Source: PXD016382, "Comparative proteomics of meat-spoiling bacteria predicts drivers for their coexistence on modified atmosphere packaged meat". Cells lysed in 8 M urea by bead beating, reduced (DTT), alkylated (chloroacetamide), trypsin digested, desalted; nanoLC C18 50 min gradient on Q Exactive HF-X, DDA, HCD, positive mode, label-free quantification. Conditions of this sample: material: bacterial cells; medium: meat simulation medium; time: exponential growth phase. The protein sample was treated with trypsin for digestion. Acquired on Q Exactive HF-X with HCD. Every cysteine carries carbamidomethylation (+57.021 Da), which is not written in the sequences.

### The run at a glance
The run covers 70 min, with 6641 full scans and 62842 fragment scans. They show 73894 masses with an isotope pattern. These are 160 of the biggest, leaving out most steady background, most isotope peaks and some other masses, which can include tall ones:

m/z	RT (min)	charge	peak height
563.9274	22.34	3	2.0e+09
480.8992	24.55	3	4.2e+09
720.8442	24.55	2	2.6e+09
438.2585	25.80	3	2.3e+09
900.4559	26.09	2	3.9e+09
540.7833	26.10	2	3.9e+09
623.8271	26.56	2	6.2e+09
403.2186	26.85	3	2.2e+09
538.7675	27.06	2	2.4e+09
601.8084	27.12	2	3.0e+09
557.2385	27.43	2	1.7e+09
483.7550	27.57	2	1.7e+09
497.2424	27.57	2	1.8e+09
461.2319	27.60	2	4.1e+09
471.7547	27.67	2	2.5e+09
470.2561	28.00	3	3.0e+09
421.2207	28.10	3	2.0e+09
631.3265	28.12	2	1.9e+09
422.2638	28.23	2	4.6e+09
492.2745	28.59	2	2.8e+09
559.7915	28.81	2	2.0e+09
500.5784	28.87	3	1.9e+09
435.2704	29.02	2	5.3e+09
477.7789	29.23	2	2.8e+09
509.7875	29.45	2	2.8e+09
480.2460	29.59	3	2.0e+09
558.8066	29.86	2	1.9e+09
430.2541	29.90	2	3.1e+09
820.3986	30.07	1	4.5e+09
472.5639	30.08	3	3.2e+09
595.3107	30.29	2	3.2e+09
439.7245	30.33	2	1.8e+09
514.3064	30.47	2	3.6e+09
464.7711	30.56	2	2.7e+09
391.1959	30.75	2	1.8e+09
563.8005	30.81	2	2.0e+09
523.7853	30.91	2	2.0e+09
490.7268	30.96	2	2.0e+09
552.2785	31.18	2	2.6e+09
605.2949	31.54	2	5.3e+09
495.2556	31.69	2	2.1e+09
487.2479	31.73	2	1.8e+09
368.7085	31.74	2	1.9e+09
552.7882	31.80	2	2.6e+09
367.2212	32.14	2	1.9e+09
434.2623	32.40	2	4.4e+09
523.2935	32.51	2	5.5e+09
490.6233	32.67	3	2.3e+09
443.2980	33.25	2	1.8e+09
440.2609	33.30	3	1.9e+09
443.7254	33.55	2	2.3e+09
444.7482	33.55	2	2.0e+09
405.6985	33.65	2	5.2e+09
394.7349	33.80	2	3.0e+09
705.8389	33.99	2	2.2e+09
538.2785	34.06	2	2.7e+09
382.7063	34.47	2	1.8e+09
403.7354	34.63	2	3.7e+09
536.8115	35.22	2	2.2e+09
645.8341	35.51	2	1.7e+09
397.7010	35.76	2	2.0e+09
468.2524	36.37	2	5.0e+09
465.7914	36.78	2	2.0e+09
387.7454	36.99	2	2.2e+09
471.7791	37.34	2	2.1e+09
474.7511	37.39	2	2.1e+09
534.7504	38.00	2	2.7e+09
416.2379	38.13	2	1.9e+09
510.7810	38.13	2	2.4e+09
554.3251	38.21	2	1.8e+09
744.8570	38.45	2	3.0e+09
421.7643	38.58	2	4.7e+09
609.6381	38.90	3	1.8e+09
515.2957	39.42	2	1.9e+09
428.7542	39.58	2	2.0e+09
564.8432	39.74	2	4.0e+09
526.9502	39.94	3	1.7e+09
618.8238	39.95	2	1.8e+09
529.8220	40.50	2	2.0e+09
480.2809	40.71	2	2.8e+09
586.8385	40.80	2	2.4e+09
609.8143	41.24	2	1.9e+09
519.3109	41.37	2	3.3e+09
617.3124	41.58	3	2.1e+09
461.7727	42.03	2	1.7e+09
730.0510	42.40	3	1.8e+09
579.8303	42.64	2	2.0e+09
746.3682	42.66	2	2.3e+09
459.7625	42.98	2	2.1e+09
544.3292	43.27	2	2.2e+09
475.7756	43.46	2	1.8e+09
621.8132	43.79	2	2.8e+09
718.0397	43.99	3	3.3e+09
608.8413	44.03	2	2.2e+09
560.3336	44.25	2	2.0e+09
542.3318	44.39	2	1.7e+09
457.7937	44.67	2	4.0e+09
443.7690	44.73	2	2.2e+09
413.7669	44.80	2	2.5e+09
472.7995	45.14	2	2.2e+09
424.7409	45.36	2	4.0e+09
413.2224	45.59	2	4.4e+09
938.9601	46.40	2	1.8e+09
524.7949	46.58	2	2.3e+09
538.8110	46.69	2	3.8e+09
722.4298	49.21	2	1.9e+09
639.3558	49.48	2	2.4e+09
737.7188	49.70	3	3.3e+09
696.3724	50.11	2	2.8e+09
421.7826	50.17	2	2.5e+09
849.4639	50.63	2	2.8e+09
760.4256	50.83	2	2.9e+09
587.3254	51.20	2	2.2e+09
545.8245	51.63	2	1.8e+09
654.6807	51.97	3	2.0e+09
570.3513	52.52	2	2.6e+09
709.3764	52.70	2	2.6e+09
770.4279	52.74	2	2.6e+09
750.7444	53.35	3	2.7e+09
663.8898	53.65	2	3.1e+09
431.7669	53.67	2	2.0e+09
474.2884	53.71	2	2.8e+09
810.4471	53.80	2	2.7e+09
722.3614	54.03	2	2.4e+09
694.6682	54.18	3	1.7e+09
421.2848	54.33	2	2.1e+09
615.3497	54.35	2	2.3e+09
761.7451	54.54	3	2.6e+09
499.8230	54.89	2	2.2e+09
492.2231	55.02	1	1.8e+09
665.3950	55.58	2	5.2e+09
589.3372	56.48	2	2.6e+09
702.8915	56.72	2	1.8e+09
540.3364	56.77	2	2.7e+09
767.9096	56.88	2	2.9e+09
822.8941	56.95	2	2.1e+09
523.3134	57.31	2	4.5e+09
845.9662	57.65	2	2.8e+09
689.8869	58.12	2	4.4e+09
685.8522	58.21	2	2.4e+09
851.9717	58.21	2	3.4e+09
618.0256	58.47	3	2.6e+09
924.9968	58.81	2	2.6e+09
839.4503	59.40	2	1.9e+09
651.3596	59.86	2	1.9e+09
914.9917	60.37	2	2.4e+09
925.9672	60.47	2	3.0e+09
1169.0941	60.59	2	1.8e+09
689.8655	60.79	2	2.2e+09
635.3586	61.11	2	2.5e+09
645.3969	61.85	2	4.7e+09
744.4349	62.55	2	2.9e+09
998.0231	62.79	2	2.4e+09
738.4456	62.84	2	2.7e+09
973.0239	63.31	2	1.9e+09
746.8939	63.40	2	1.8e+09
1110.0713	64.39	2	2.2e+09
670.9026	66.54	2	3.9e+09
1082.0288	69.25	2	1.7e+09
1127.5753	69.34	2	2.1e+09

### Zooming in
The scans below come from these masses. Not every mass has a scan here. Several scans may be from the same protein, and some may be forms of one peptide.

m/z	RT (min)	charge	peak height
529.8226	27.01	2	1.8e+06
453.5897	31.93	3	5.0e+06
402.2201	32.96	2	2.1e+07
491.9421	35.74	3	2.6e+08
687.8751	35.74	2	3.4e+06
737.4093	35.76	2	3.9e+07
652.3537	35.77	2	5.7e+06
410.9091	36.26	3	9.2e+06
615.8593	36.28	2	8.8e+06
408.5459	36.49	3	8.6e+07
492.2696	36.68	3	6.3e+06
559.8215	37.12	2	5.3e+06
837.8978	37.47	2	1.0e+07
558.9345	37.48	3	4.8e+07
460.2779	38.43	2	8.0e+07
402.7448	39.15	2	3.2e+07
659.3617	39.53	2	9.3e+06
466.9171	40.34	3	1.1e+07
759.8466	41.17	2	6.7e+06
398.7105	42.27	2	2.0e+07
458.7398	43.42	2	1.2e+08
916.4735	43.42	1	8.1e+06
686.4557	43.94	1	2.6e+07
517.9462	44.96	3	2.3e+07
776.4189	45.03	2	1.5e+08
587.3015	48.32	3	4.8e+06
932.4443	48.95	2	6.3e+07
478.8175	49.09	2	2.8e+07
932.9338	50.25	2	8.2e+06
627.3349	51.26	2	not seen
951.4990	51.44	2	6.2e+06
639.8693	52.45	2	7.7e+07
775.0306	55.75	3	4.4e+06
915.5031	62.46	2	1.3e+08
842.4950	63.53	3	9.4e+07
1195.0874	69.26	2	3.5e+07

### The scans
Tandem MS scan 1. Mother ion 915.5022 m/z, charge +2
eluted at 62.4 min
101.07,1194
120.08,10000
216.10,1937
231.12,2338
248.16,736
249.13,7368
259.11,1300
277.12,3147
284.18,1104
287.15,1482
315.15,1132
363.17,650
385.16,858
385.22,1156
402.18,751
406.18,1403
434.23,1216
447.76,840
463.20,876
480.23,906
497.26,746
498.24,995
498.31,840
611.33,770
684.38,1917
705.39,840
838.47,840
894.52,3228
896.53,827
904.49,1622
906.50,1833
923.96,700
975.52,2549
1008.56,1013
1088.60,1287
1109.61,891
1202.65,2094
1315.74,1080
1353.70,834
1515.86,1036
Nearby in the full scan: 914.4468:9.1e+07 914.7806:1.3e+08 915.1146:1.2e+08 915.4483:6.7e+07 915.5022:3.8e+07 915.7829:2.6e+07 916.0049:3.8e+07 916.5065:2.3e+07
Assignments: 248.16: y2 | 434.23: y4 | 705.39: y7 | 904.49: y9 | 975.52: y10 | 1088.60: y11 | 1202.65: y12 | 1315.74: y13 | 1515.86: y15 | 315.15: b2 | 402.18: b3 | 385.16: b3-17 | 497.26: b4-18 | 498.24: b4-17 | 611.33: b5-17 | 101.07: a1 | 287.15: a2 | 906.50: p-18^2+
Best candidate: QWSLLNLAAQSALGETK
Est. probability: 99%
Next best: none in contention
Another precursor seems to contribute: EFFGSSQLSQFMDQTNPLGELTHK [z=3] - 277.12: b2 | 284.18: y2 | 385.22: y3 | 498.31: y4 | 684.38: y6 | 894.52: y8 | 1008.56: y9 | 1109.61: y10

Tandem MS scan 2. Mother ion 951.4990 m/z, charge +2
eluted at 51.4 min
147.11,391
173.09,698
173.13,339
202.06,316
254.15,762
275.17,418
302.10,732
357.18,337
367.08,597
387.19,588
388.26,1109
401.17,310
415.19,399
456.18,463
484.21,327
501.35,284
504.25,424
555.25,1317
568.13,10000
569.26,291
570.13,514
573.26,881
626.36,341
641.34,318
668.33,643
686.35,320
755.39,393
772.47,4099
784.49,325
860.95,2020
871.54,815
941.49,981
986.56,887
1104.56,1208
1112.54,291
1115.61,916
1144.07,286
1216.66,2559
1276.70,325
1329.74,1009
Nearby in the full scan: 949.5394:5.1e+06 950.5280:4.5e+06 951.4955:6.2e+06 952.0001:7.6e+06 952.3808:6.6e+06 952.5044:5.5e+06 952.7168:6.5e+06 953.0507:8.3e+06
Assignments: 147.11: y1 | 275.17: y2 | 388.26: y3 | 501.35: y4 | 772.47: y7 | 871.54: y8 | 986.56: y9 | 1115.61: y10 | 1216.66: y11 | 1329.74: y12 | 173.09: b2 | 387.19: b4 | 573.26: b6 | 686.35: b7 | 254.15: b3-18 | 555.25: b6-18 | 668.33: b7-18 | 302.10: internal DGE | 401.17: internal VDGE | 415.19: internal DGEI | 626.36: internal PSSILQ
Best candidate: ATVDGEITEDVPSSILQK
Est. probability: 99%
Next best: none in contention

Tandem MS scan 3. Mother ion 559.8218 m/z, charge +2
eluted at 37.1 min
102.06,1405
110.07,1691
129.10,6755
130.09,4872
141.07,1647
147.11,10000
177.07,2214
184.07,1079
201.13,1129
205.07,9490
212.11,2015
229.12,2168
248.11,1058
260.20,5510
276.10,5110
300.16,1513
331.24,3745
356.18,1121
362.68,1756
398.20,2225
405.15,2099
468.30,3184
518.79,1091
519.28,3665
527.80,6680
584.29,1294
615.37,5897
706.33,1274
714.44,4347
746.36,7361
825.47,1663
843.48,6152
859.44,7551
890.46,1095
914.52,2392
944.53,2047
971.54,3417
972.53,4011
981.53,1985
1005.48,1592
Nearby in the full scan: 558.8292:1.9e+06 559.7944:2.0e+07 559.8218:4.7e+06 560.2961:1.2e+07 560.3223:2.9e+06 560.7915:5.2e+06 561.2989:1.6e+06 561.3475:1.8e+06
Assignments: 147.11: y1 | 260.20: y2 | 746.36: b8 | 859.44: b9 | 972.53: b10 | 129.10: y1-18 | 130.09: y1-17 | 944.53: a10 | 300.16: internal DLA
Best candidate: GFANGDLALIK
Est. probability: 55%
Next best: DIALDMLSLK (confidence 25%); anything else (confidence 20%)
More than one sequence is compatible with the scan.
Another precursor seems to contribute: M(+15.99)GAEVFHALK [z=2] - 205.07: b2 | 276.10: b3 | 331.24: y3 | 405.15: b4 | 468.30: y4 | 615.37: y5 | 714.44: y6 | 843.48: y7 | 914.52: y8 | 971.54: y9

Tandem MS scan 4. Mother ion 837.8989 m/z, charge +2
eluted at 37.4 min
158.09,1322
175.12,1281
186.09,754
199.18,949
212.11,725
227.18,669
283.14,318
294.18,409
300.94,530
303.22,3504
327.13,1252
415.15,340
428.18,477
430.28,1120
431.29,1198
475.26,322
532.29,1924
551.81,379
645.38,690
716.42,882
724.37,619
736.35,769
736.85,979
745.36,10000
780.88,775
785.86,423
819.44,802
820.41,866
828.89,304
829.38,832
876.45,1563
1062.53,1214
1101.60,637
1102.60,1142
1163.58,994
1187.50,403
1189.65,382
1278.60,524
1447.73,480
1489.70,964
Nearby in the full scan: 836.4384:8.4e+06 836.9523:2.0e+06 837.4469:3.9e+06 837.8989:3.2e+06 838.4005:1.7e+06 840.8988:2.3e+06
Assignments: 175.12: y1 | 303.22: y2 | 475.26: y4 | 532.29: y5 | 645.38: y6 | 716.42: y7 | 876.45: y8 | 1062.53: y9 | 1163.58: y10 | 1278.60: y11 | 1489.70: y13 | 745.36: y13^2+ | 780.88: y14^2+ | 186.09: b2 | 283.14: b3 | 736.35: y13-18^2+ | 736.85: y13-17^2+ | 158.09: a2 | 828.89: p-18^2+ | 829.38: p-17^2+ | 212.11: internal PN | 327.13: internal PND | 428.18: internal PNDT
Best candidate: NAPNDTWCAIGGDKR
Est. probability: 99%
Next best: none in contention

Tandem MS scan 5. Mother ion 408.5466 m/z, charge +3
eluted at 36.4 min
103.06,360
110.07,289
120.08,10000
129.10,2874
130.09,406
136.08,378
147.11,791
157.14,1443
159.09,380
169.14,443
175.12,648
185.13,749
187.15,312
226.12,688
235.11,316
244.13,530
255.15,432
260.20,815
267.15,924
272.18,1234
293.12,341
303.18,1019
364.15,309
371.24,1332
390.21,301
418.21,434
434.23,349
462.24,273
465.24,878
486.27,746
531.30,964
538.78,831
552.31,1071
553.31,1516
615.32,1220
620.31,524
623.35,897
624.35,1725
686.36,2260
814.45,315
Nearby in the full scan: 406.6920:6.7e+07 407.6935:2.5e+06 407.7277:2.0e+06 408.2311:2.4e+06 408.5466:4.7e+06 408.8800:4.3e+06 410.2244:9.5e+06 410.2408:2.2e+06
Assignments: 175.12: y1 | 272.18: y2 | 371.24: y3 | 486.27: y4 | 615.32: y5 | 686.36: y6 | 814.45: y7 | 465.24: y8^2+ | 538.78: y9^2+ | 255.15: y2-17 | 267.15: a2 | 244.13: internal DK | 462.24: internal FDKA | 120.08: F immonium
Best candidate: FFDKAEDVPR
Est. probability: 99%
Next best: none in contention

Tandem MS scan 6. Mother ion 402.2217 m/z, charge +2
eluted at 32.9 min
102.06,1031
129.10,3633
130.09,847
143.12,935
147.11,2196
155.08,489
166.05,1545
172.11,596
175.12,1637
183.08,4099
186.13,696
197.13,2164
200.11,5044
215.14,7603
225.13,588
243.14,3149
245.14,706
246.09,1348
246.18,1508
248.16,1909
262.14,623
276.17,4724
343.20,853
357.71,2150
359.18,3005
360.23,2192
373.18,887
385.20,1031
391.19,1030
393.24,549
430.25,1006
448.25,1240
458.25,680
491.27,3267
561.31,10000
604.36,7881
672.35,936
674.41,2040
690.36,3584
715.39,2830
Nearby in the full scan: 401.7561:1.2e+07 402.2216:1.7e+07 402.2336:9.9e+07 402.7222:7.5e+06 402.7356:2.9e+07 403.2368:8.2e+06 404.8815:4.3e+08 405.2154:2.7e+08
Assignments: 175.12: y1 | 276.17: y2 | 391.19: y3 | 243.14: b2 | 225.13: b2-18 | 215.14: a2
Best candidate: LEGLDTR
Est. probability: 40%
Next best: anything else (confidence 60%)

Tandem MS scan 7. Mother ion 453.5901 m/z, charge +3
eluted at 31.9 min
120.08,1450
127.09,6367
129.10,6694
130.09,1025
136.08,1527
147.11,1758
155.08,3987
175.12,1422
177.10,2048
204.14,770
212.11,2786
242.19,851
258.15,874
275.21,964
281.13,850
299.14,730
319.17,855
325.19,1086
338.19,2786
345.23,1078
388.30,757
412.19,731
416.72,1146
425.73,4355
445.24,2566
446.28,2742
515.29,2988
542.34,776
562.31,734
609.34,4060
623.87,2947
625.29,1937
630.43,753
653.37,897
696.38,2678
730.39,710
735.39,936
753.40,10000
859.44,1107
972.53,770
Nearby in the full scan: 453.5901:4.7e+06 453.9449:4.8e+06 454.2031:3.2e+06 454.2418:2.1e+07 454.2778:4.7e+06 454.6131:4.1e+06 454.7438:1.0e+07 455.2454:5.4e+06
Assignments: no ion series assigned
Best candidate: unassigned

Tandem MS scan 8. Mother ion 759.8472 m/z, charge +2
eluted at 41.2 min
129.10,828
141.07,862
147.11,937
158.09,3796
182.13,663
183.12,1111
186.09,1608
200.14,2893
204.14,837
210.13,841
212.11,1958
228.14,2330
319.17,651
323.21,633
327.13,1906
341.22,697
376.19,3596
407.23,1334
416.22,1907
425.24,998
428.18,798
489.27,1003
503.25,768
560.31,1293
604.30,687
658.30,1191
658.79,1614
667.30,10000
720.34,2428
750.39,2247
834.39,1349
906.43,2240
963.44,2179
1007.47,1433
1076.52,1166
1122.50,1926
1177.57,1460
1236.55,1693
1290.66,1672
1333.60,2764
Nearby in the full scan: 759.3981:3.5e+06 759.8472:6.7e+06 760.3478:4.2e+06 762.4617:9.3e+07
Relative to scan 4, this peptide measures about 156.10 Da lighter. The peaks in common include scan 4's b2. Moved by the same mass: that scan's y2 to 147.11 (y1 here), y4 to 319.17 (y3 here), y5 to 376.19 (y4 here), y6 to 489.27 (y5 here), y7 to 560.31 (y6 here).
Assignments: 147.11: y1 | 319.17: y3 | 376.19: y4 | 489.27: y5 | 560.31: y6 | 720.34: y7 | 906.43: y8 | 1007.47: y9 | 1122.50: y10 | 1236.55: y11 | 1333.60: y12 | 667.30: y12^2+ | 186.09: b2 | 129.10: y1-18 | 658.30: y12-18^2+ | 658.79: y12-17^2+ | 158.09: a2 | 212.11: internal PN | 327.13: internal PND | 428.18: internal PNDT
Best candidate: NAPNDTWCAIGGDK
Est. probability: 99%
Next best: none in contention
Another precursor seems to contribute: QVLTIETETSPDGK [z=2] - 204.14: y2 | 228.14: b2 | 341.22: b3 | 416.22: y4 | 503.25: y5 | 604.30: y6 | 834.39: y8 | 963.44: y9 | 1076.52: y10 | 1177.57: y11 | 1290.66: y12

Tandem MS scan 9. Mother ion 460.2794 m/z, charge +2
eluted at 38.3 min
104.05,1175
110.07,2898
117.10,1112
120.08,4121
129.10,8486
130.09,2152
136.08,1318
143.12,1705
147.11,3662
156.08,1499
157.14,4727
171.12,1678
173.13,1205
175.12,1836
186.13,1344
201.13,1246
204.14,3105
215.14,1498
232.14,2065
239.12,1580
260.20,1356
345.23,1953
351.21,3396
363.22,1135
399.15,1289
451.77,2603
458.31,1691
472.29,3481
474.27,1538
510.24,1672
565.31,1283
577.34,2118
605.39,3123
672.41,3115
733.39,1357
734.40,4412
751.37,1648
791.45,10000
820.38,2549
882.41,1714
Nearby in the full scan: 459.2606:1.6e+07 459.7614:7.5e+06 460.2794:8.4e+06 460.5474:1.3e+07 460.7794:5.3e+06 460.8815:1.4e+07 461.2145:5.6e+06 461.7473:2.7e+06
Assignments: 175.12: y1 | 232.14: y2 | 345.23: y3 | 458.31: y4 | 605.39: y5 | 791.45: y7 | 186.13: b2 | 451.77: p-17^2+ | 120.08: F immonium
Best candidate: KGEFLIGR
Est. probability: 99%
Next best: none in contention
Another precursor seems to contribute: VCTHMADVDFGK [z=3] - 147.11: y1 | 204.14: y2 | 351.21: y3 | 565.31: y5 | 751.37: y7 | 882.41: y8

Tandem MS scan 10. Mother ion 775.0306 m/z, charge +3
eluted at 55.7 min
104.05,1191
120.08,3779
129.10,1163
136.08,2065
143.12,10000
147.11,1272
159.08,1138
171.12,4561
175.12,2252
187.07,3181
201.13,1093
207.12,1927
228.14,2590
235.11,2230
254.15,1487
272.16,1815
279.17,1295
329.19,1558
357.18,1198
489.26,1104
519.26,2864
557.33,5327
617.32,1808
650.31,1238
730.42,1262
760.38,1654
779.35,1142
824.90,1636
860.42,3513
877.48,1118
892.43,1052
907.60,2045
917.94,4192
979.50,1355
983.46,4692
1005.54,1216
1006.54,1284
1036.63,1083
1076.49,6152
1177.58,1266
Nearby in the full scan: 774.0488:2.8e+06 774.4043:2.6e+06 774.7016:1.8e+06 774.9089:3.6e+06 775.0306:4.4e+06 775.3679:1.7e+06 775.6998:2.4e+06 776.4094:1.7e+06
Assignments: no ion series assigned
Best candidate: not identified

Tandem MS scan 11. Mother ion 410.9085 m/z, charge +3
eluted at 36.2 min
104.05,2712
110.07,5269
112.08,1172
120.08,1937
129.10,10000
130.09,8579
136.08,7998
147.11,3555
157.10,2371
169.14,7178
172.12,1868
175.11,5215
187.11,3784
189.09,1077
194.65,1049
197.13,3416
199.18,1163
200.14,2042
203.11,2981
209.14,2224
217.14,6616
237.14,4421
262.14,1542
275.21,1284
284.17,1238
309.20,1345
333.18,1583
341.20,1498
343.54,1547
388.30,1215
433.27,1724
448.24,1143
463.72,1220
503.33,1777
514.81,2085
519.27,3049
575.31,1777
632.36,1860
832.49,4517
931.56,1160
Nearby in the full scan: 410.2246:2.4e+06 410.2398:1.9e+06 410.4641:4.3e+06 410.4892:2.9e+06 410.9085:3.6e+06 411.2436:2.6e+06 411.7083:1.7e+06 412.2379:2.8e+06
Assignments: 147.11: y1 | 275.21: y2 | 388.30: y3 | 194.65: y3^2+ | 503.33: y4 | 832.49: y7 | 931.56: y8 | 514.81: y9^2+ | 343.54: y9^3+ | 203.11: b2 | 129.10: y1-18 | 130.09: y1-17 | 175.11: a2
Best candidate: TTPVSEIDLKK
Est. probability: 99%
Next best: none in contention

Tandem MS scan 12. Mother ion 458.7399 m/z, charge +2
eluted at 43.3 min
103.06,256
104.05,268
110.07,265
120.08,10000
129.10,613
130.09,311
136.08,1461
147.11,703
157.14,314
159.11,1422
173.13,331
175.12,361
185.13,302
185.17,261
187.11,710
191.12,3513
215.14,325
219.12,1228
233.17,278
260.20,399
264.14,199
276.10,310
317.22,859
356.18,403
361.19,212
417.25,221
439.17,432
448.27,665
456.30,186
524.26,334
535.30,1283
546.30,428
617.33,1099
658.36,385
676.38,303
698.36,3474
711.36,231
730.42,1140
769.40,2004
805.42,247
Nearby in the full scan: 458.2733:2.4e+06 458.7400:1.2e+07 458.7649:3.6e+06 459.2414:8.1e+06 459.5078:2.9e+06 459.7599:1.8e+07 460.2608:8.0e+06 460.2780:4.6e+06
Assignments: 147.11: y1 | 260.20: y2 | 317.22: y3 | 448.27: y4 | 535.30: y5 | 698.36: y6 | 769.40: y7 | 219.12: b2 | 129.10: y1-18 | 130.09: y1-17 | 191.12: a2 | 276.10: internal SMG | 439.17: internal YSMG | 104.05: M immonium | 120.08: F immonium | 136.08: Y immonium
Best candidate: FAYSMGIK
Est. probability: 99%
Next best: none in contention

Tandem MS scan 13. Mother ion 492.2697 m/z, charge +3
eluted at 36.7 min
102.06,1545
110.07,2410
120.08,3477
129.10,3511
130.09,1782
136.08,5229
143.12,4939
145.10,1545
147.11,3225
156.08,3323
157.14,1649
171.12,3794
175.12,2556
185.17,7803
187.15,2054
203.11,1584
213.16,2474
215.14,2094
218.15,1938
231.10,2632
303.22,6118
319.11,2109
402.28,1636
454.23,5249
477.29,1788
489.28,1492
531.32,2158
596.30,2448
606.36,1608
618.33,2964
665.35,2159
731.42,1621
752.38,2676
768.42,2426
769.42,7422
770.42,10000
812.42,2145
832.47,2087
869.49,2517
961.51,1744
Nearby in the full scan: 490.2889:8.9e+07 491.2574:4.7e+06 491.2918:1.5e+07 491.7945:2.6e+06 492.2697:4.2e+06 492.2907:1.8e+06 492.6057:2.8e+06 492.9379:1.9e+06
Assignments: 175.12: y1 | 303.22: y2 | 489.28: y4 | 618.33: y5 | 731.42: y6 | 832.47: y7 | 961.51: y8 | 596.30: y10^2+ | 171.12: b2 | 143.12: a2 | 102.06: E immonium
Best candidate: VALTEETIEAN(+0.98)KR
Est. probability: 99%
Next best: none in contention

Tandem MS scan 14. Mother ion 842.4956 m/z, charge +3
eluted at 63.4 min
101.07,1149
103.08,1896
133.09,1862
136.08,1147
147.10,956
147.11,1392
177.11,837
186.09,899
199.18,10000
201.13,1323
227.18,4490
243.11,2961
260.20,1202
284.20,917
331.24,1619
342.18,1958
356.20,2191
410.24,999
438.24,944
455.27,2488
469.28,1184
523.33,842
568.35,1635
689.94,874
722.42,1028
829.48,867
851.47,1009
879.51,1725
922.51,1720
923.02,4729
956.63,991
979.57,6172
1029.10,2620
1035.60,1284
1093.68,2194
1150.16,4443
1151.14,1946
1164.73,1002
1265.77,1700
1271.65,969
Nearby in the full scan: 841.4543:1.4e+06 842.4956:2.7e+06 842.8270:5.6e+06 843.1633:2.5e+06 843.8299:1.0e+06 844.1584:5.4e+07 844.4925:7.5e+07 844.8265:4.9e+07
Assignments: 147.11: y1 | 260.20: y2 | 331.24: y3 | 956.63: y9 | 1093.68: y10 | 1164.73: y11 | 1265.77: y12 | 689.94: y13^2+ | 879.51: y16^2+ | 923.02: y17^2+ | 979.57: y18^2+ | 1029.10: y19^2+ | 1150.16: y22^2+ | 227.18: b2 | 284.20: b3 | 469.28: b5 | 568.35: b6 | 199.18: a2 | 186.09: internal GQ | 201.13: internal LS | 243.11: internal GGQ | 342.18: internal GGQV | 356.20: internal LGGQ | 101.07: Q immonium | 136.08: Y immonium
Best candidate: ILGGQVLSTYDITAHINTLALAIK
Est. probability: 99%
Next best: none in contention

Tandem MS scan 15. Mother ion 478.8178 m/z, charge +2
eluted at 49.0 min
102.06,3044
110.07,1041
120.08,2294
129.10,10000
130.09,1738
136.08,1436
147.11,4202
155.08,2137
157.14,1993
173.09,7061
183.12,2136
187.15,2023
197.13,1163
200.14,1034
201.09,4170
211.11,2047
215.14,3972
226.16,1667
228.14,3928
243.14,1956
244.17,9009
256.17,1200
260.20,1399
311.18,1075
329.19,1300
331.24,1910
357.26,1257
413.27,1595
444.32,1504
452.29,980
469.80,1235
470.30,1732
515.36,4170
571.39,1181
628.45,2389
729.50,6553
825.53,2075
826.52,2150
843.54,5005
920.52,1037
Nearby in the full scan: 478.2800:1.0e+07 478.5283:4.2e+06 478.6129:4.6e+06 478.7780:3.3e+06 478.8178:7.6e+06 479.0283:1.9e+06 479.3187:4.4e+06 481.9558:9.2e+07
Against scan 14, this peptide measures about 1568.84 Da lighter. The peaks in common include that scan's y1, y2 and y3.
Assignments: 147.11: y1 | 260.20: y2 | 331.24: y3 | 444.32: y4 | 515.36: y5 | 628.45: y6 | 729.50: y7 | 843.54: y8 | 228.14: b2 | 329.19: b3 | 129.10: y1-18 | 130.09: y1-17 | 825.53: y8-18 | 826.52: y8-17 | 413.27: y8-18^2+ | 211.11: b2-17 | 311.18: b3-18 | 200.14: a2 | 187.15: internal TL-28 | 197.13: internal TL-18 | 215.14: internal TL | 256.17: internal ALA
Best candidate: INTLALAIK
Est. probability: 99%
Next best: none in contention

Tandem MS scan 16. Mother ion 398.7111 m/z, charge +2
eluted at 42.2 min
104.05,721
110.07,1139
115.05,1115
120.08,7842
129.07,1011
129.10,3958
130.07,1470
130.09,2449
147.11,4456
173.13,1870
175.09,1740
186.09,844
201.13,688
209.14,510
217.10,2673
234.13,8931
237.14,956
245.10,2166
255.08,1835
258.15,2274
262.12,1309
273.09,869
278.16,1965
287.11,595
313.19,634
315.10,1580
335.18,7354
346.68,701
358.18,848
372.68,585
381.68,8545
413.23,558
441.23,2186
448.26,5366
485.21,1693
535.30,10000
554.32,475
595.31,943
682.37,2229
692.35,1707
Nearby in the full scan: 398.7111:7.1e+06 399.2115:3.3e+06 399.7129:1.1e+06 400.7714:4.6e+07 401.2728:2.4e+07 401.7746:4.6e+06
Assignments: 147.11: y1 | 278.16: y2 | 335.18: y3 | 448.26: y4 | 535.30: y5 | 682.37: y6 | 262.12: b2 | 129.10: y1-18 | 130.09: y1-17 | 245.10: b2-17 | 234.13: a2 | 173.13: internal SL-28 | 201.13: internal SL | 258.15: internal SLG | 104.05: M immonium | 120.08: F immonium
Best candidate: NFSLGMK
Est. probability: 99%
Next best: none in contention

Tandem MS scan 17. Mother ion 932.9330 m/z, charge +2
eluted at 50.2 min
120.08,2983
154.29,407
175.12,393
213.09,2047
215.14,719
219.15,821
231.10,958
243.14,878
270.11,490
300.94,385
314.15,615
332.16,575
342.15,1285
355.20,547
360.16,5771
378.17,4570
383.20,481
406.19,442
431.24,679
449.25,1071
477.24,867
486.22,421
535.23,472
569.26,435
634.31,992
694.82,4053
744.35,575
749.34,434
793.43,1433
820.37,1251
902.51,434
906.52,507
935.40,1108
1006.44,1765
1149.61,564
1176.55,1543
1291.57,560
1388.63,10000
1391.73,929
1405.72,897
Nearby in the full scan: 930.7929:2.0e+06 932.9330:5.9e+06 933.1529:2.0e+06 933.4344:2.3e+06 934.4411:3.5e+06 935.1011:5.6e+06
Assignments: 175.12: y1 | 406.19: y3 | 535.23: y4 | 634.31: y5 | 749.34: y6 | 820.37: y7 | 935.40: y8 | 1006.44: y9 | 1176.55: y11 | 1291.57: y12 | 1388.63: y13 | 694.82: y13^2+ | 744.35: y14^2+ | 231.10: b2 | 378.17: b3 | 477.24: b4 | 213.09: b2-18 | 360.16: b3-18 | 449.25: a4 | 270.11: internal PN(+0.98)G | 383.20: internal PN(+0.98)GL | 569.26: internal PN(+0.98)GLAD | 120.08: F immonium
Best candidate: ETFVPN(+0.98)GLADADVECAR
Est. probability: 99%
Next best: none in contention

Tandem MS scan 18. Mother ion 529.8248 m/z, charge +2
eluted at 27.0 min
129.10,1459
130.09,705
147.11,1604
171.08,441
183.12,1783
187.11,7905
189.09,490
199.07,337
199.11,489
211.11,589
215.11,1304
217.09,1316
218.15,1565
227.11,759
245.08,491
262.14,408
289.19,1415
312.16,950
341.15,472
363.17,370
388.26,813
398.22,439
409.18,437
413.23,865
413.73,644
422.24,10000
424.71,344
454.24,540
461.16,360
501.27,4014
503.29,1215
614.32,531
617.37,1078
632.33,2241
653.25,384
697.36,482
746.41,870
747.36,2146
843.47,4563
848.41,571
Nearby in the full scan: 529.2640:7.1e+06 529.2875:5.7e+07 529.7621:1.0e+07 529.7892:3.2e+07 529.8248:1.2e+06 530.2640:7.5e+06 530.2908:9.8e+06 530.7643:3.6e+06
Assignments: no ion series assigned
Best candidate: unknown

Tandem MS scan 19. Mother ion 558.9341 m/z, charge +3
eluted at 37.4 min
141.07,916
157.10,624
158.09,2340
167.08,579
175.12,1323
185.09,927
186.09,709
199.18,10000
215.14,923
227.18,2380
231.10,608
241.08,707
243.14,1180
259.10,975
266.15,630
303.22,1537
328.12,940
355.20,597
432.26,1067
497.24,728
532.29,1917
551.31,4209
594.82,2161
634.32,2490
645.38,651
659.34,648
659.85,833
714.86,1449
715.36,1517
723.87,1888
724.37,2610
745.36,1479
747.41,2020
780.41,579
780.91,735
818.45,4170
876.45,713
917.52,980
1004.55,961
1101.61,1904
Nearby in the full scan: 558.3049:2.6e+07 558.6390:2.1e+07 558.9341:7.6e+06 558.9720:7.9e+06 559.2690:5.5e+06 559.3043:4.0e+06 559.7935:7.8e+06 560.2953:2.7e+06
The same neutral mass as scan 4, at another charge and at about the same time. The peaks in common include scan 4's b2, y1, y2, y5, y6, y8 and y13^2+.
Assignments: 175.12: y1 | 303.22: y2 | 532.29: y5 | 645.38: y6 | 876.45: y8 | 745.36: y13^2+ | 497.24: y13^3+ | 186.09: b2 | 158.09: a2
Best candidate: NAPNDTWCAIGGDKR
Est. probability: 90%
Next best: none in contention
Another precursor seems to contribute: IIEESPSVAISDKER [z=3] - 227.18: b2 | 432.26: y3 | 634.32: y5 | 747.41: y6 | 818.45: y7 | 917.52: y8 | 1004.55: y9 | 1101.61: y10

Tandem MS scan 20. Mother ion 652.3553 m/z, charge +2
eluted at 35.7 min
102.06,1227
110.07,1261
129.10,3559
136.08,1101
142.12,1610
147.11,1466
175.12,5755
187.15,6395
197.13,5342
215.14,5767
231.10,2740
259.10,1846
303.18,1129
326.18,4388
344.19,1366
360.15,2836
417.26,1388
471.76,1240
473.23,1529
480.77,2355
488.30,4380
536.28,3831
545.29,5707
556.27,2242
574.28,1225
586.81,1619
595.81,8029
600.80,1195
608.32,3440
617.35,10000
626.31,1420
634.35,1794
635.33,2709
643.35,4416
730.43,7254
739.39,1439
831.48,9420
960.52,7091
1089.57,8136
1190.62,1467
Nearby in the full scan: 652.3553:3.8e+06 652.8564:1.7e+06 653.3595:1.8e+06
Assignments: 175.12: y1 | 417.26: y3 | 488.30: y4 | 617.35: y5 | 730.43: y6 | 831.48: y7 | 960.52: y8 | 480.77: y8^2+ | 1089.57: y9 | 545.29: y9^2+ | 1190.62: y10 | 595.81: y10^2+ | 215.14: b2 | 344.19: b3 | 473.23: b4 | 574.28: b5 | 471.76: y8-18^2+ | 536.28: y9-18^2+ | 586.81: y10-18^2+ | 197.13: b2-18 | 326.18: b3-18 | 556.27: b5-18 | 187.15: a2 | 643.35: p-18^2+ | 231.10: internal TE | 259.10: internal EE | 360.15: internal TEE | 102.06: E immonium
Best candidate: LTEETIEANKR
Est. probability: 99%
Next best: none in contention

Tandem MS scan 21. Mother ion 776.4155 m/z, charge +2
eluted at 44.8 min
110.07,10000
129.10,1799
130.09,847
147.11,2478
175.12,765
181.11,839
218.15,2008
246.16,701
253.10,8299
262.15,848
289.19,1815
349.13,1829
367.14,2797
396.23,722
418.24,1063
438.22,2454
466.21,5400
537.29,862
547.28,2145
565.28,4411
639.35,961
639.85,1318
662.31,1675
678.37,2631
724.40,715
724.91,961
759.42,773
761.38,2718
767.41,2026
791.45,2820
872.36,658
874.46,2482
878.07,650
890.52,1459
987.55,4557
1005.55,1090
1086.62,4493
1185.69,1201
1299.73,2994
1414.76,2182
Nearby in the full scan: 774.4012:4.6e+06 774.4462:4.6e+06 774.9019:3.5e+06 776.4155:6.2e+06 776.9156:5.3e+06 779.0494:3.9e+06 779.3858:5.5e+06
Assignments: 147.11: y1 | 218.15: y2 | 289.19: y3 | 418.24: y4 | 547.28: y5 | 662.31: y6 | 761.38: y7 | 874.46: y8 | 987.55: y9 | 1086.62: y10 | 1185.69: y11 | 1299.73: y12 | 1414.76: y13 | 253.10: b2 | 367.14: b3 | 466.21: b4 | 565.28: b5 | 678.37: b6 | 791.45: b7 | 396.23: b7^2+ | 890.52: b8 | 1005.55: b9 | 129.10: y1-18 | 130.09: y1-17 | 349.13: b3-18 | 438.22: a4 | 537.29: a5 | 767.41: p-18^2+ | 110.07: H immonium
Best candidate: HDNVVLIVDEEAAK
Est. probability: 99%
Next best: none in contention

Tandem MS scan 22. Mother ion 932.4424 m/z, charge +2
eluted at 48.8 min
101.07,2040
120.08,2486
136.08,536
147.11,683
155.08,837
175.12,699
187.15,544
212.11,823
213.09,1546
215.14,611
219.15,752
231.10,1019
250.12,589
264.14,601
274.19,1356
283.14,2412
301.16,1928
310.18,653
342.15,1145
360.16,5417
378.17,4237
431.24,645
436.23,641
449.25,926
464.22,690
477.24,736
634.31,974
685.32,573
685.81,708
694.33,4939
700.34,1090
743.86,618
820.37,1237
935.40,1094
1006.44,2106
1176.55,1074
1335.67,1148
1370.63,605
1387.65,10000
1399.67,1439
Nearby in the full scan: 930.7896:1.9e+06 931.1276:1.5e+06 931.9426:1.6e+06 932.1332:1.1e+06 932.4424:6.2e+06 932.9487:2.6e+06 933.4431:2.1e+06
Compared with scan 17, the neutral mass is about 0.98 Da lighter. Recurring here: that scan's b3, b4, y1, y5, y7, y8, y9 and y11. Shifted by that mass, divided by the ion's charge: scan 17's y13 to 1387.65, y13^2+ to 694.33, y14^2+ to 743.86.
Assignments: 175.12: y1 | 634.31: y5 | 820.37: y7 | 935.40: y8 | 1006.44: y9 | 1176.55: y11 | 1387.65: y13 | 694.33: y13^2+ | 743.86: y14^2+ | 231.10: b2 | 378.17: b3 | 477.24: b4 | 1370.63: y13-17 | 685.32: y13-18^2+ | 685.81: y13-17^2+ | 213.09: b2-18 | 360.16: b3-18 | 449.25: a4 | 212.11: internal PN | 120.08: F immonium
Best candidate: ETFVPNGLADADVECAR
Est. probability: 99%
Next best: none in contention

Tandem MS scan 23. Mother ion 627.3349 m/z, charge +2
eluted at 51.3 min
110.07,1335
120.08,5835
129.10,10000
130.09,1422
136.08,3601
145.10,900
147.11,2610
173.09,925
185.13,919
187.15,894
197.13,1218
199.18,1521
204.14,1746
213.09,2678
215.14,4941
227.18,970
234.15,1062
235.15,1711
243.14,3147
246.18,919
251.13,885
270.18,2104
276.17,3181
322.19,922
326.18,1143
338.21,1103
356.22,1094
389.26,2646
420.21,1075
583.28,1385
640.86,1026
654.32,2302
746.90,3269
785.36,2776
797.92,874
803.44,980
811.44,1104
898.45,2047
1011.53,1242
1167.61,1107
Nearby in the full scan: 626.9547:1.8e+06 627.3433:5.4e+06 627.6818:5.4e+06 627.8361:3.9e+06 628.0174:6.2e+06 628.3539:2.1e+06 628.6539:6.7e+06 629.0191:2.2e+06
Assignments: 147.11: y1 | 234.15: y2 | 420.21: y4 | 583.28: y5 | 654.32: y6 | 785.36: y7 | 898.45: y8 | 1011.53: y9 | 243.14: b2 | 356.22: b3 | 129.10: y1-18 | 130.09: y1-17 | 338.21: b3-18 | 215.14: a2 | 136.08: Y immonium
Best candidate: EIILMAYGESK
Est. probability: 99%
Next best: none in contention

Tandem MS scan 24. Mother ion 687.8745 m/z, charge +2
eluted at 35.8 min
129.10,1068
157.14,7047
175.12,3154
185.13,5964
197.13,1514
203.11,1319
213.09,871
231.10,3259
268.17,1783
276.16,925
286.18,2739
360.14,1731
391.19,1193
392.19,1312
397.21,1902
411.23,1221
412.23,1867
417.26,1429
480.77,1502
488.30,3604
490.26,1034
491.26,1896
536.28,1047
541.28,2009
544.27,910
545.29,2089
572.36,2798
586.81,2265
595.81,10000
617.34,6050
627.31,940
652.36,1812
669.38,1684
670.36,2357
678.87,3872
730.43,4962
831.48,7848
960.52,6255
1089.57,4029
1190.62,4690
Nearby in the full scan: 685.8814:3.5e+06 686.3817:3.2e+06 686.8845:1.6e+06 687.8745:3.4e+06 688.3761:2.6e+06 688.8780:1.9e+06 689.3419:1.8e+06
Against scan 20, this peptide measures about 71.04 Da heavier. The two peak together, so the shorter may have broken off the longer in the ion source. Recurring here: scan 20's y6, y7, y8, y8^2+, y9, y9^2+, y10 and y10^2+. Moved by the same mass: scan 20's b2 to 286.18 (b3 here), b4 to 544.27 (b5 here).
Assignments: 175.12: y1 | 417.26: y3 | 488.30: y4 | 617.34: y5 | 730.43: y6 | 831.48: y7 | 960.52: y8 | 480.77: y8^2+ | 1089.57: y9 | 545.29: y9^2+ | 1190.62: y10 | 595.81: y10^2+ | 652.36: y11^2+ | 185.13: b2 | 286.18: b3 | 544.27: b5 | 536.28: y9-18^2+ | 586.81: y10-18^2+ | 268.17: b3-18 | 397.21: b4-18 | 627.31: b6-18 | 157.14: a2 | 678.87: p-18^2+ | 203.11: internal TE-28 | 213.09: internal TE-18 | 231.10: internal TE | 360.14: internal TEE
Best candidate: ALTEETIEANKR
Est. probability: 99%
Next best: none in contention

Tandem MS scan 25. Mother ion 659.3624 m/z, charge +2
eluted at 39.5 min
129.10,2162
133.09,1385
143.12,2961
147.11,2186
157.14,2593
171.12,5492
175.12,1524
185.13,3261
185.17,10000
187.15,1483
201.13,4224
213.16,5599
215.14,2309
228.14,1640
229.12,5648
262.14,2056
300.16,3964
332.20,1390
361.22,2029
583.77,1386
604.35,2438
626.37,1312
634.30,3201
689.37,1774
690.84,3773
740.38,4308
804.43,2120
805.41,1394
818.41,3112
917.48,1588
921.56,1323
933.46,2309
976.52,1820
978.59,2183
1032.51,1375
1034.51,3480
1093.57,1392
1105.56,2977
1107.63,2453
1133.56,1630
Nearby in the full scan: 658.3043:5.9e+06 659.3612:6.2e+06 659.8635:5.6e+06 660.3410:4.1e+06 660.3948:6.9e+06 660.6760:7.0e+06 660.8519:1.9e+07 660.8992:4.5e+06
Assignments: 147.11: y1 | 332.20: y3 | 933.46: y8 | 1034.51: y9 | 171.12: b2 | 129.10: y1-18 | 143.12: a2
Best candidate: VALTEETIEANK
Est. probability: 90%
Next best: none in contention

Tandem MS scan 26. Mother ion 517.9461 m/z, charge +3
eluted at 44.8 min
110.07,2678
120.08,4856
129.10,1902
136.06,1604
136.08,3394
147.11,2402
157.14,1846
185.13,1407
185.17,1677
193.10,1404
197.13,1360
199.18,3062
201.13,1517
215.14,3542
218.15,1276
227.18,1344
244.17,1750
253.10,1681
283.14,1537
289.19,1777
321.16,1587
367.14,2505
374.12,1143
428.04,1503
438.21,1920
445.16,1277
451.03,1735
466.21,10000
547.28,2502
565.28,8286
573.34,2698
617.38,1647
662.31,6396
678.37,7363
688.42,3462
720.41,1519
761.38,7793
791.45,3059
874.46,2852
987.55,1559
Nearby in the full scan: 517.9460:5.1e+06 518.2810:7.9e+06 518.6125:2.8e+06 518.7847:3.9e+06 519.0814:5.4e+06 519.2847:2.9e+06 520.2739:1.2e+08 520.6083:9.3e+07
Same neutral mass as scan 21, at another charge and at about the same time. Shared peaks include that scan's y1, y2, y3, y5, y6, y7, y8 and y9.
Assignments: 147.11: y1 | 218.15: y2 | 289.19: y3 | 547.28: y5 | 662.31: y6 | 761.38: y7 | 874.46: y8 | 987.55: y9 | 253.10: b2 | 367.14: b3 | 466.21: b4 | 565.28: b5 | 283.14: b5^2+ | 678.37: b6 | 791.45: b7 | 129.10: y1-18 | 201.13: y2-17 | 438.21: a4 | 199.18: internal LI-28 | 227.18: internal LI | 374.12: internal DEE | 445.16: internal DEEA | 110.07: H immonium
Best candidate: HDNVVLIVDEEAAK
Est. probability: 99%
Next best: none in contention

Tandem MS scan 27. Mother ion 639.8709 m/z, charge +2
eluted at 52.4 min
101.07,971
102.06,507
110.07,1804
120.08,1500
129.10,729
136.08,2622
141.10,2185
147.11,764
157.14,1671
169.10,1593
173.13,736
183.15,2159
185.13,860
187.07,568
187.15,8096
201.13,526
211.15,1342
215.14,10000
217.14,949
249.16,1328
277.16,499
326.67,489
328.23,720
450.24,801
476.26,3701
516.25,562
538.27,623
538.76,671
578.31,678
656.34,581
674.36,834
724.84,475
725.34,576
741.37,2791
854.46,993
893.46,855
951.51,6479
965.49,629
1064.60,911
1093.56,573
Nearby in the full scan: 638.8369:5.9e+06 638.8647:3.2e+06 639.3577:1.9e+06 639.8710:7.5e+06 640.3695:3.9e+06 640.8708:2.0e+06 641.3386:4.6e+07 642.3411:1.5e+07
Assignments: 147.11: y1 | 450.24: y4 | 578.31: y5 | 741.37: y6 | 854.46: y7 | 951.51: y8 | 476.26: y8^2+ | 1064.60: y9 | 215.14: b2 | 328.23: b3 | 129.10: y1-18 | 187.15: a2 | 183.15: internal LP-28 | 211.15: internal LP | 249.16: internal IY-28 | 277.16: internal IY | 674.36: internal PIYQTA | 101.07: Q immonium | 136.08: Y immonium
Best candidate: TLLPIYQTAMK
Est. probability: 99%
Next best: none in contention

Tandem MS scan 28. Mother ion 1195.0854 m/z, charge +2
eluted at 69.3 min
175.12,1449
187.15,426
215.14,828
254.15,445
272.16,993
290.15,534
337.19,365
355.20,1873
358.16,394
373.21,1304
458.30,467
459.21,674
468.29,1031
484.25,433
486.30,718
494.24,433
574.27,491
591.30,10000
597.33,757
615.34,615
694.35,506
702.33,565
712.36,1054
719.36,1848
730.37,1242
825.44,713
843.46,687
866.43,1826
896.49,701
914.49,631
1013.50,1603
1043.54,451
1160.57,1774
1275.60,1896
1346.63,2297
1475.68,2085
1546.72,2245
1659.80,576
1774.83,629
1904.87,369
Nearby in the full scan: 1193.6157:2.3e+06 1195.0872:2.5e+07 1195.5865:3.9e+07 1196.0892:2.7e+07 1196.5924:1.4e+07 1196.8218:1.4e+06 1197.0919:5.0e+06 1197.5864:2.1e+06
Assignments: 175.12: y1 | 290.15: y2 | 494.24: y4 | 591.30: y5 | 719.36: y6 | 866.43: y7 | 1013.50: y8 | 1160.57: y9 | 1275.60: y10 | 1346.63: y11 | 1475.68: y12 | 1546.72: y13 | 1659.80: y14 | 1774.83: y15 | 272.16: b3 | 373.21: b4 | 486.30: b5 | 615.34: b6 | 730.37: b7 | 843.46: b8 | 914.49: b9 | 1043.54: b10 | 574.27: y5-17 | 702.33: y6-17 | 254.15: b3-18 | 355.20: b4-18 | 468.29: b5-18 | 597.33: b6-18 | 712.36: b7-18 | 825.44: b8-18 | 896.49: b9-18 | 458.30: a5 | 187.15: internal LT-28 | 215.14: internal LT | 358.16: internal LED | 459.21: internal TLED
Best candidate: TGLTLEDLAEADFFFQPGFDR
Est. probability: 99%
Next best: none in contention

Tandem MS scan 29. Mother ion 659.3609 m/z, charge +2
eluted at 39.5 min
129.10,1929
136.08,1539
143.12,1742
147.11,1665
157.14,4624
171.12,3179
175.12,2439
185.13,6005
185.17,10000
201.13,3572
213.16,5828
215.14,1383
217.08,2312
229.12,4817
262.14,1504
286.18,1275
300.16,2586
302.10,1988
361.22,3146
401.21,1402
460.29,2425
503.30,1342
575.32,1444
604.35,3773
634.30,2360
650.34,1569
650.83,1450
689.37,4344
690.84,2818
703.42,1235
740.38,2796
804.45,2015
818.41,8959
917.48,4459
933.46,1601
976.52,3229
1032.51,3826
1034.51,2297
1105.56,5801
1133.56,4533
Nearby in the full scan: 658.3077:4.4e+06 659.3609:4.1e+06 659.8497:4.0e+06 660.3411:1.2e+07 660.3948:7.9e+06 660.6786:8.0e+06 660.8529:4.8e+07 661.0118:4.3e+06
Assignments: 175.12: y1 | 503.30: y5 | 604.35: y6 | 703.42: y7 | 976.52: y10 | 1105.56: y11 | 213.16: b2 | 185.17: a2 | 302.10: internal EGD
Best candidate: LVEGDTVTGTVAR
Est. probability: 90%
Next best: none in contention

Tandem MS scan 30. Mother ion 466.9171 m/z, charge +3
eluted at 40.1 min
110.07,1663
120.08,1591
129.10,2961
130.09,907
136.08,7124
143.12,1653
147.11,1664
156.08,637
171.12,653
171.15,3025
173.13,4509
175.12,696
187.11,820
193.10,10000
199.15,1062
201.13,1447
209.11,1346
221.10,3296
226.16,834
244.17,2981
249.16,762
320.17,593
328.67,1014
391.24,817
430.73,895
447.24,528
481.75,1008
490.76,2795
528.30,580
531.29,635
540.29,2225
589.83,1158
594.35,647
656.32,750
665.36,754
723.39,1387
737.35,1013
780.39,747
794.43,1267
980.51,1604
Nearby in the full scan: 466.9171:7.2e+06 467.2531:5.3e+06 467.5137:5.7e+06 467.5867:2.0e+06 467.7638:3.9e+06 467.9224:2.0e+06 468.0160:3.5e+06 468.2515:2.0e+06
Assignments: 147.11: y1 | 244.17: y2 | 391.24: y3 | 528.30: y4 | 665.36: y5 | 780.39: y6 | 447.24: y7^2+ | 980.51: y8 | 490.76: y8^2+ | 540.29: y9^2+ | 589.83: y10^2+ | 221.10: b2 | 320.17: b3 | 129.10: y1-18 | 130.09: y1-17 | 226.16: y2-18 | 481.75: y8-18^2+ | 531.29: y9-18^2+ | 193.10: a2 | 171.15: internal VV-28 | 173.13: internal SL-28 | 187.11: internal VS | 199.15: internal VV | 201.13: internal SL | 110.07: H immonium | 120.08: F immonium | 136.08: Y immonium
Best candidate: GYVVSLDHHFPK
Est. probability: 99%
Next best: none in contention

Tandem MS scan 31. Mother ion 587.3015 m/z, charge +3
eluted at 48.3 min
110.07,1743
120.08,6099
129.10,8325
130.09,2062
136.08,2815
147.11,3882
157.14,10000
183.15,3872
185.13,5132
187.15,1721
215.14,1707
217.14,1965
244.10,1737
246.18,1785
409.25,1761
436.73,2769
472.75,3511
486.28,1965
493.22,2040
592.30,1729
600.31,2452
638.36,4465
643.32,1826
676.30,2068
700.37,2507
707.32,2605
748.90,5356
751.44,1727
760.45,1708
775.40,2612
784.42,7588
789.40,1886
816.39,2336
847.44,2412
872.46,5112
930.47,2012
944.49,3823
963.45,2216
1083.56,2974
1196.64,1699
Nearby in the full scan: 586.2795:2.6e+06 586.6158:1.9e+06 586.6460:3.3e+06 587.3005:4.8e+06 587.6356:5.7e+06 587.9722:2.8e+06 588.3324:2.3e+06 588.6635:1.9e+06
Assignments: 147.11: y1 | 486.28: y4 | 700.37: y6 | 847.44: y7 | 944.49: y8 | 472.75: y8^2+ | 600.31: y11^2+ | 816.39: b8 | 129.10: y1-18 | 130.09: y1-17 | 110.07: H immonium | 120.08: F immonium
Best candidate: IGFNEPGTPFDVTTHK
Est. probability: 90%
Next best: none in contention

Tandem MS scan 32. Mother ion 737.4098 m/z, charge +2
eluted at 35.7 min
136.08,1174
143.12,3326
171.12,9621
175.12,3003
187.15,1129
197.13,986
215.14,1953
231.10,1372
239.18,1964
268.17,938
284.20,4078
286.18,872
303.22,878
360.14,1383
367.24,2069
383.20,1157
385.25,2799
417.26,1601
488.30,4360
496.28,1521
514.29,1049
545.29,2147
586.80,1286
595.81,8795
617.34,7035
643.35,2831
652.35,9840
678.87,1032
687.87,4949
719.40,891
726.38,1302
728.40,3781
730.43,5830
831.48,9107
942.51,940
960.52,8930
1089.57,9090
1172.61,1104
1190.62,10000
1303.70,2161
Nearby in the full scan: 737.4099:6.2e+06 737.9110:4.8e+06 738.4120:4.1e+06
Relative to scan 13, this peptide measures about 0.98 Da lighter. The peaks in common include that scan's b2, y1 and y2. Shifted by that mass: that scan's y4 to 488.30, y5 to 617.34, y6 to 730.43, y7 to 831.48, y8 to 960.52.
Assignments: 175.12: y1 | 303.22: y2 | 417.26: y3 | 488.30: y4 | 617.34: y5 | 730.43: y6 | 831.48: y7 | 960.52: y8 | 1089.57: y9 | 545.29: y9^2+ | 1190.62: y10 | 595.81: y10^2+ | 1303.70: y11 | 652.35: y11^2+ | 687.87: y12^2+ | 171.12: b2 | 284.20: b3 | 385.25: b4 | 514.29: b5 | 942.51: y8-18 | 1172.61: y10-18 | 586.80: y10-18^2+ | 643.35: y11-18^2+ | 678.87: y12-18^2+ | 367.24: b4-18 | 496.28: b5-18 | 726.38: b7-18 | 143.12: a2 | 728.40: p-18^2+ | 187.15: internal LT-28 | 197.13: internal LT-18 | 215.14: internal LT | 231.10: internal TE | 268.17: internal ALT-18 | 286.18: internal ALT | 360.14: internal TEE
Best candidate: VALTEETIEANKR
Est. probability: 99%
Next best: none in contention

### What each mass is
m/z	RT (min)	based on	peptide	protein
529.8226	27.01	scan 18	unknown	-
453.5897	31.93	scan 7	unknown	-
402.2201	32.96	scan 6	LEGLDTR (only a guess)	UPF0637 protein RAK27_16230 (A0AAW9K660), if the peptide is right
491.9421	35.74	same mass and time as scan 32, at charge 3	VALTEETIEANKR	nagB
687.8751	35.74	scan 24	ALTEETIEANKR	nagB
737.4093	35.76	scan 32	VALTEETIEANKR	nagB
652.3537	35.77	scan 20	LTEETIEANKR	nagB
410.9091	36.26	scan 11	TTPVSEIDLKK	UPF0637 protein RAK27_16230 (A0AAW9K660)
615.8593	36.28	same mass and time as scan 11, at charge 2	TTPVSEIDLKK	UPF0637 protein RAK27_16230 (A0AAW9K660)
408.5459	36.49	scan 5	FFDKAEDVPR	nagB
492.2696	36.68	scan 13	VALTEETIEAN(+0.98)KR	nagB
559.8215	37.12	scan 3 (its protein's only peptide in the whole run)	GFANGDLALIK (uncertain)	UPF0210 protein KII88_06335 (A0AB35FZI2), if the peptide is right (rests on one peptide)
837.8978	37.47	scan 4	NAPNDTWCAIGGDKR	UPF0637 protein RAK27_16230 (A0AAW9K660)
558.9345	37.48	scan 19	NAPNDTWCAIGGDKR	UPF0637 protein RAK27_16230 (A0AAW9K660)
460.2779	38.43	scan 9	KGEFLIGR	UPF0637 protein RAK27_16230 (A0AAW9K660)
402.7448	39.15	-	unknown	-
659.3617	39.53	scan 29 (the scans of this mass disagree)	LVEGDTVTGTVAR	rpsA
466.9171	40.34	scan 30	GYVVSLDHHFPK	UPF0637 protein RAK27_16230 (A0AAW9K660)
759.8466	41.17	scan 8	NAPNDTWCAIGGDK	UPF0637 protein RAK27_16230 (A0AAW9K660)
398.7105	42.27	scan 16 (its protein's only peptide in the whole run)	NFSLGMK	ATP-binding cassette domain-containing protein (A0AB35FYW3) (rests on one peptide)
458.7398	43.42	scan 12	FAYSMGIK	nagB
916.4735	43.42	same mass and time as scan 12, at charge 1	FAYSMGIK	nagB
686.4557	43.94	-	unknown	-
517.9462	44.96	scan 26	HDNVVLIVDEEAAK	nagB
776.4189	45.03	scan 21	HDNVVLIVDEEAAK	nagB
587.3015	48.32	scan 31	IGFNEPGTPFDVTTHK	nagB
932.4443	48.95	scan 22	ETFVPNGLADADVECAR	nagB
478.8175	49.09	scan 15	INTLALAIK	FAD-dependent oxidoreductase (A0AAW9K4C9)
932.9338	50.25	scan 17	ETFVPN(+0.98)GLADADVECAR	nagB
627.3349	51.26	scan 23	EIILMAYGESK	nagB
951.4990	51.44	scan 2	ATVDGEITEDVPSSILQK	nagB
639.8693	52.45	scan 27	TLLPIYQTAMK	UPF0637 protein RAK27_16230 (A0AAW9K660)
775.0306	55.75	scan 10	unknown	-
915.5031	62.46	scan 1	QWSLLNLAAQSALGETK	FAD-dependent oxidoreductase (A0AAW9K4C9)
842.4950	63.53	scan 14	ILGGQVLSTYDITAHINTLALAIK	FAD-dependent oxidoreductase (A0AAW9K4C9)
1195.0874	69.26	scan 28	TGLTLEDLAEADFFFQPGFDR	FAD-dependent oxidoreductase (A0AAW9K4C9)

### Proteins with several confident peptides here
- Scans 1, 14, 15 and 28: 4 peptides of FAD-dependent oxidoreductase (RAK27_10280, A0AAW9K4C9). These scans cover residues 390-451 of its 452 residues.
- Scans 2, 5, 12, 13, 17, 20, 21, 22, 23, 24, 25, 26, 31 and 32: 11 peptides of Glucosamine-6-phosphate deaminase (nagB, A0AAW9K6A6). These scans cover residues 91-107, 130-176, 183-193 and 199-230 of its 234 residues.
- Scans 4, 8, 9, 11, 19, 27 and 30: 6 peptides of UPF0637 protein RAK27_16230 (RAK27_16230, A0AAW9K660). These scans cover residues 68-82, 132-154, 164-171 and 196-206 of its 212 residues. Scan 6 may belong here too.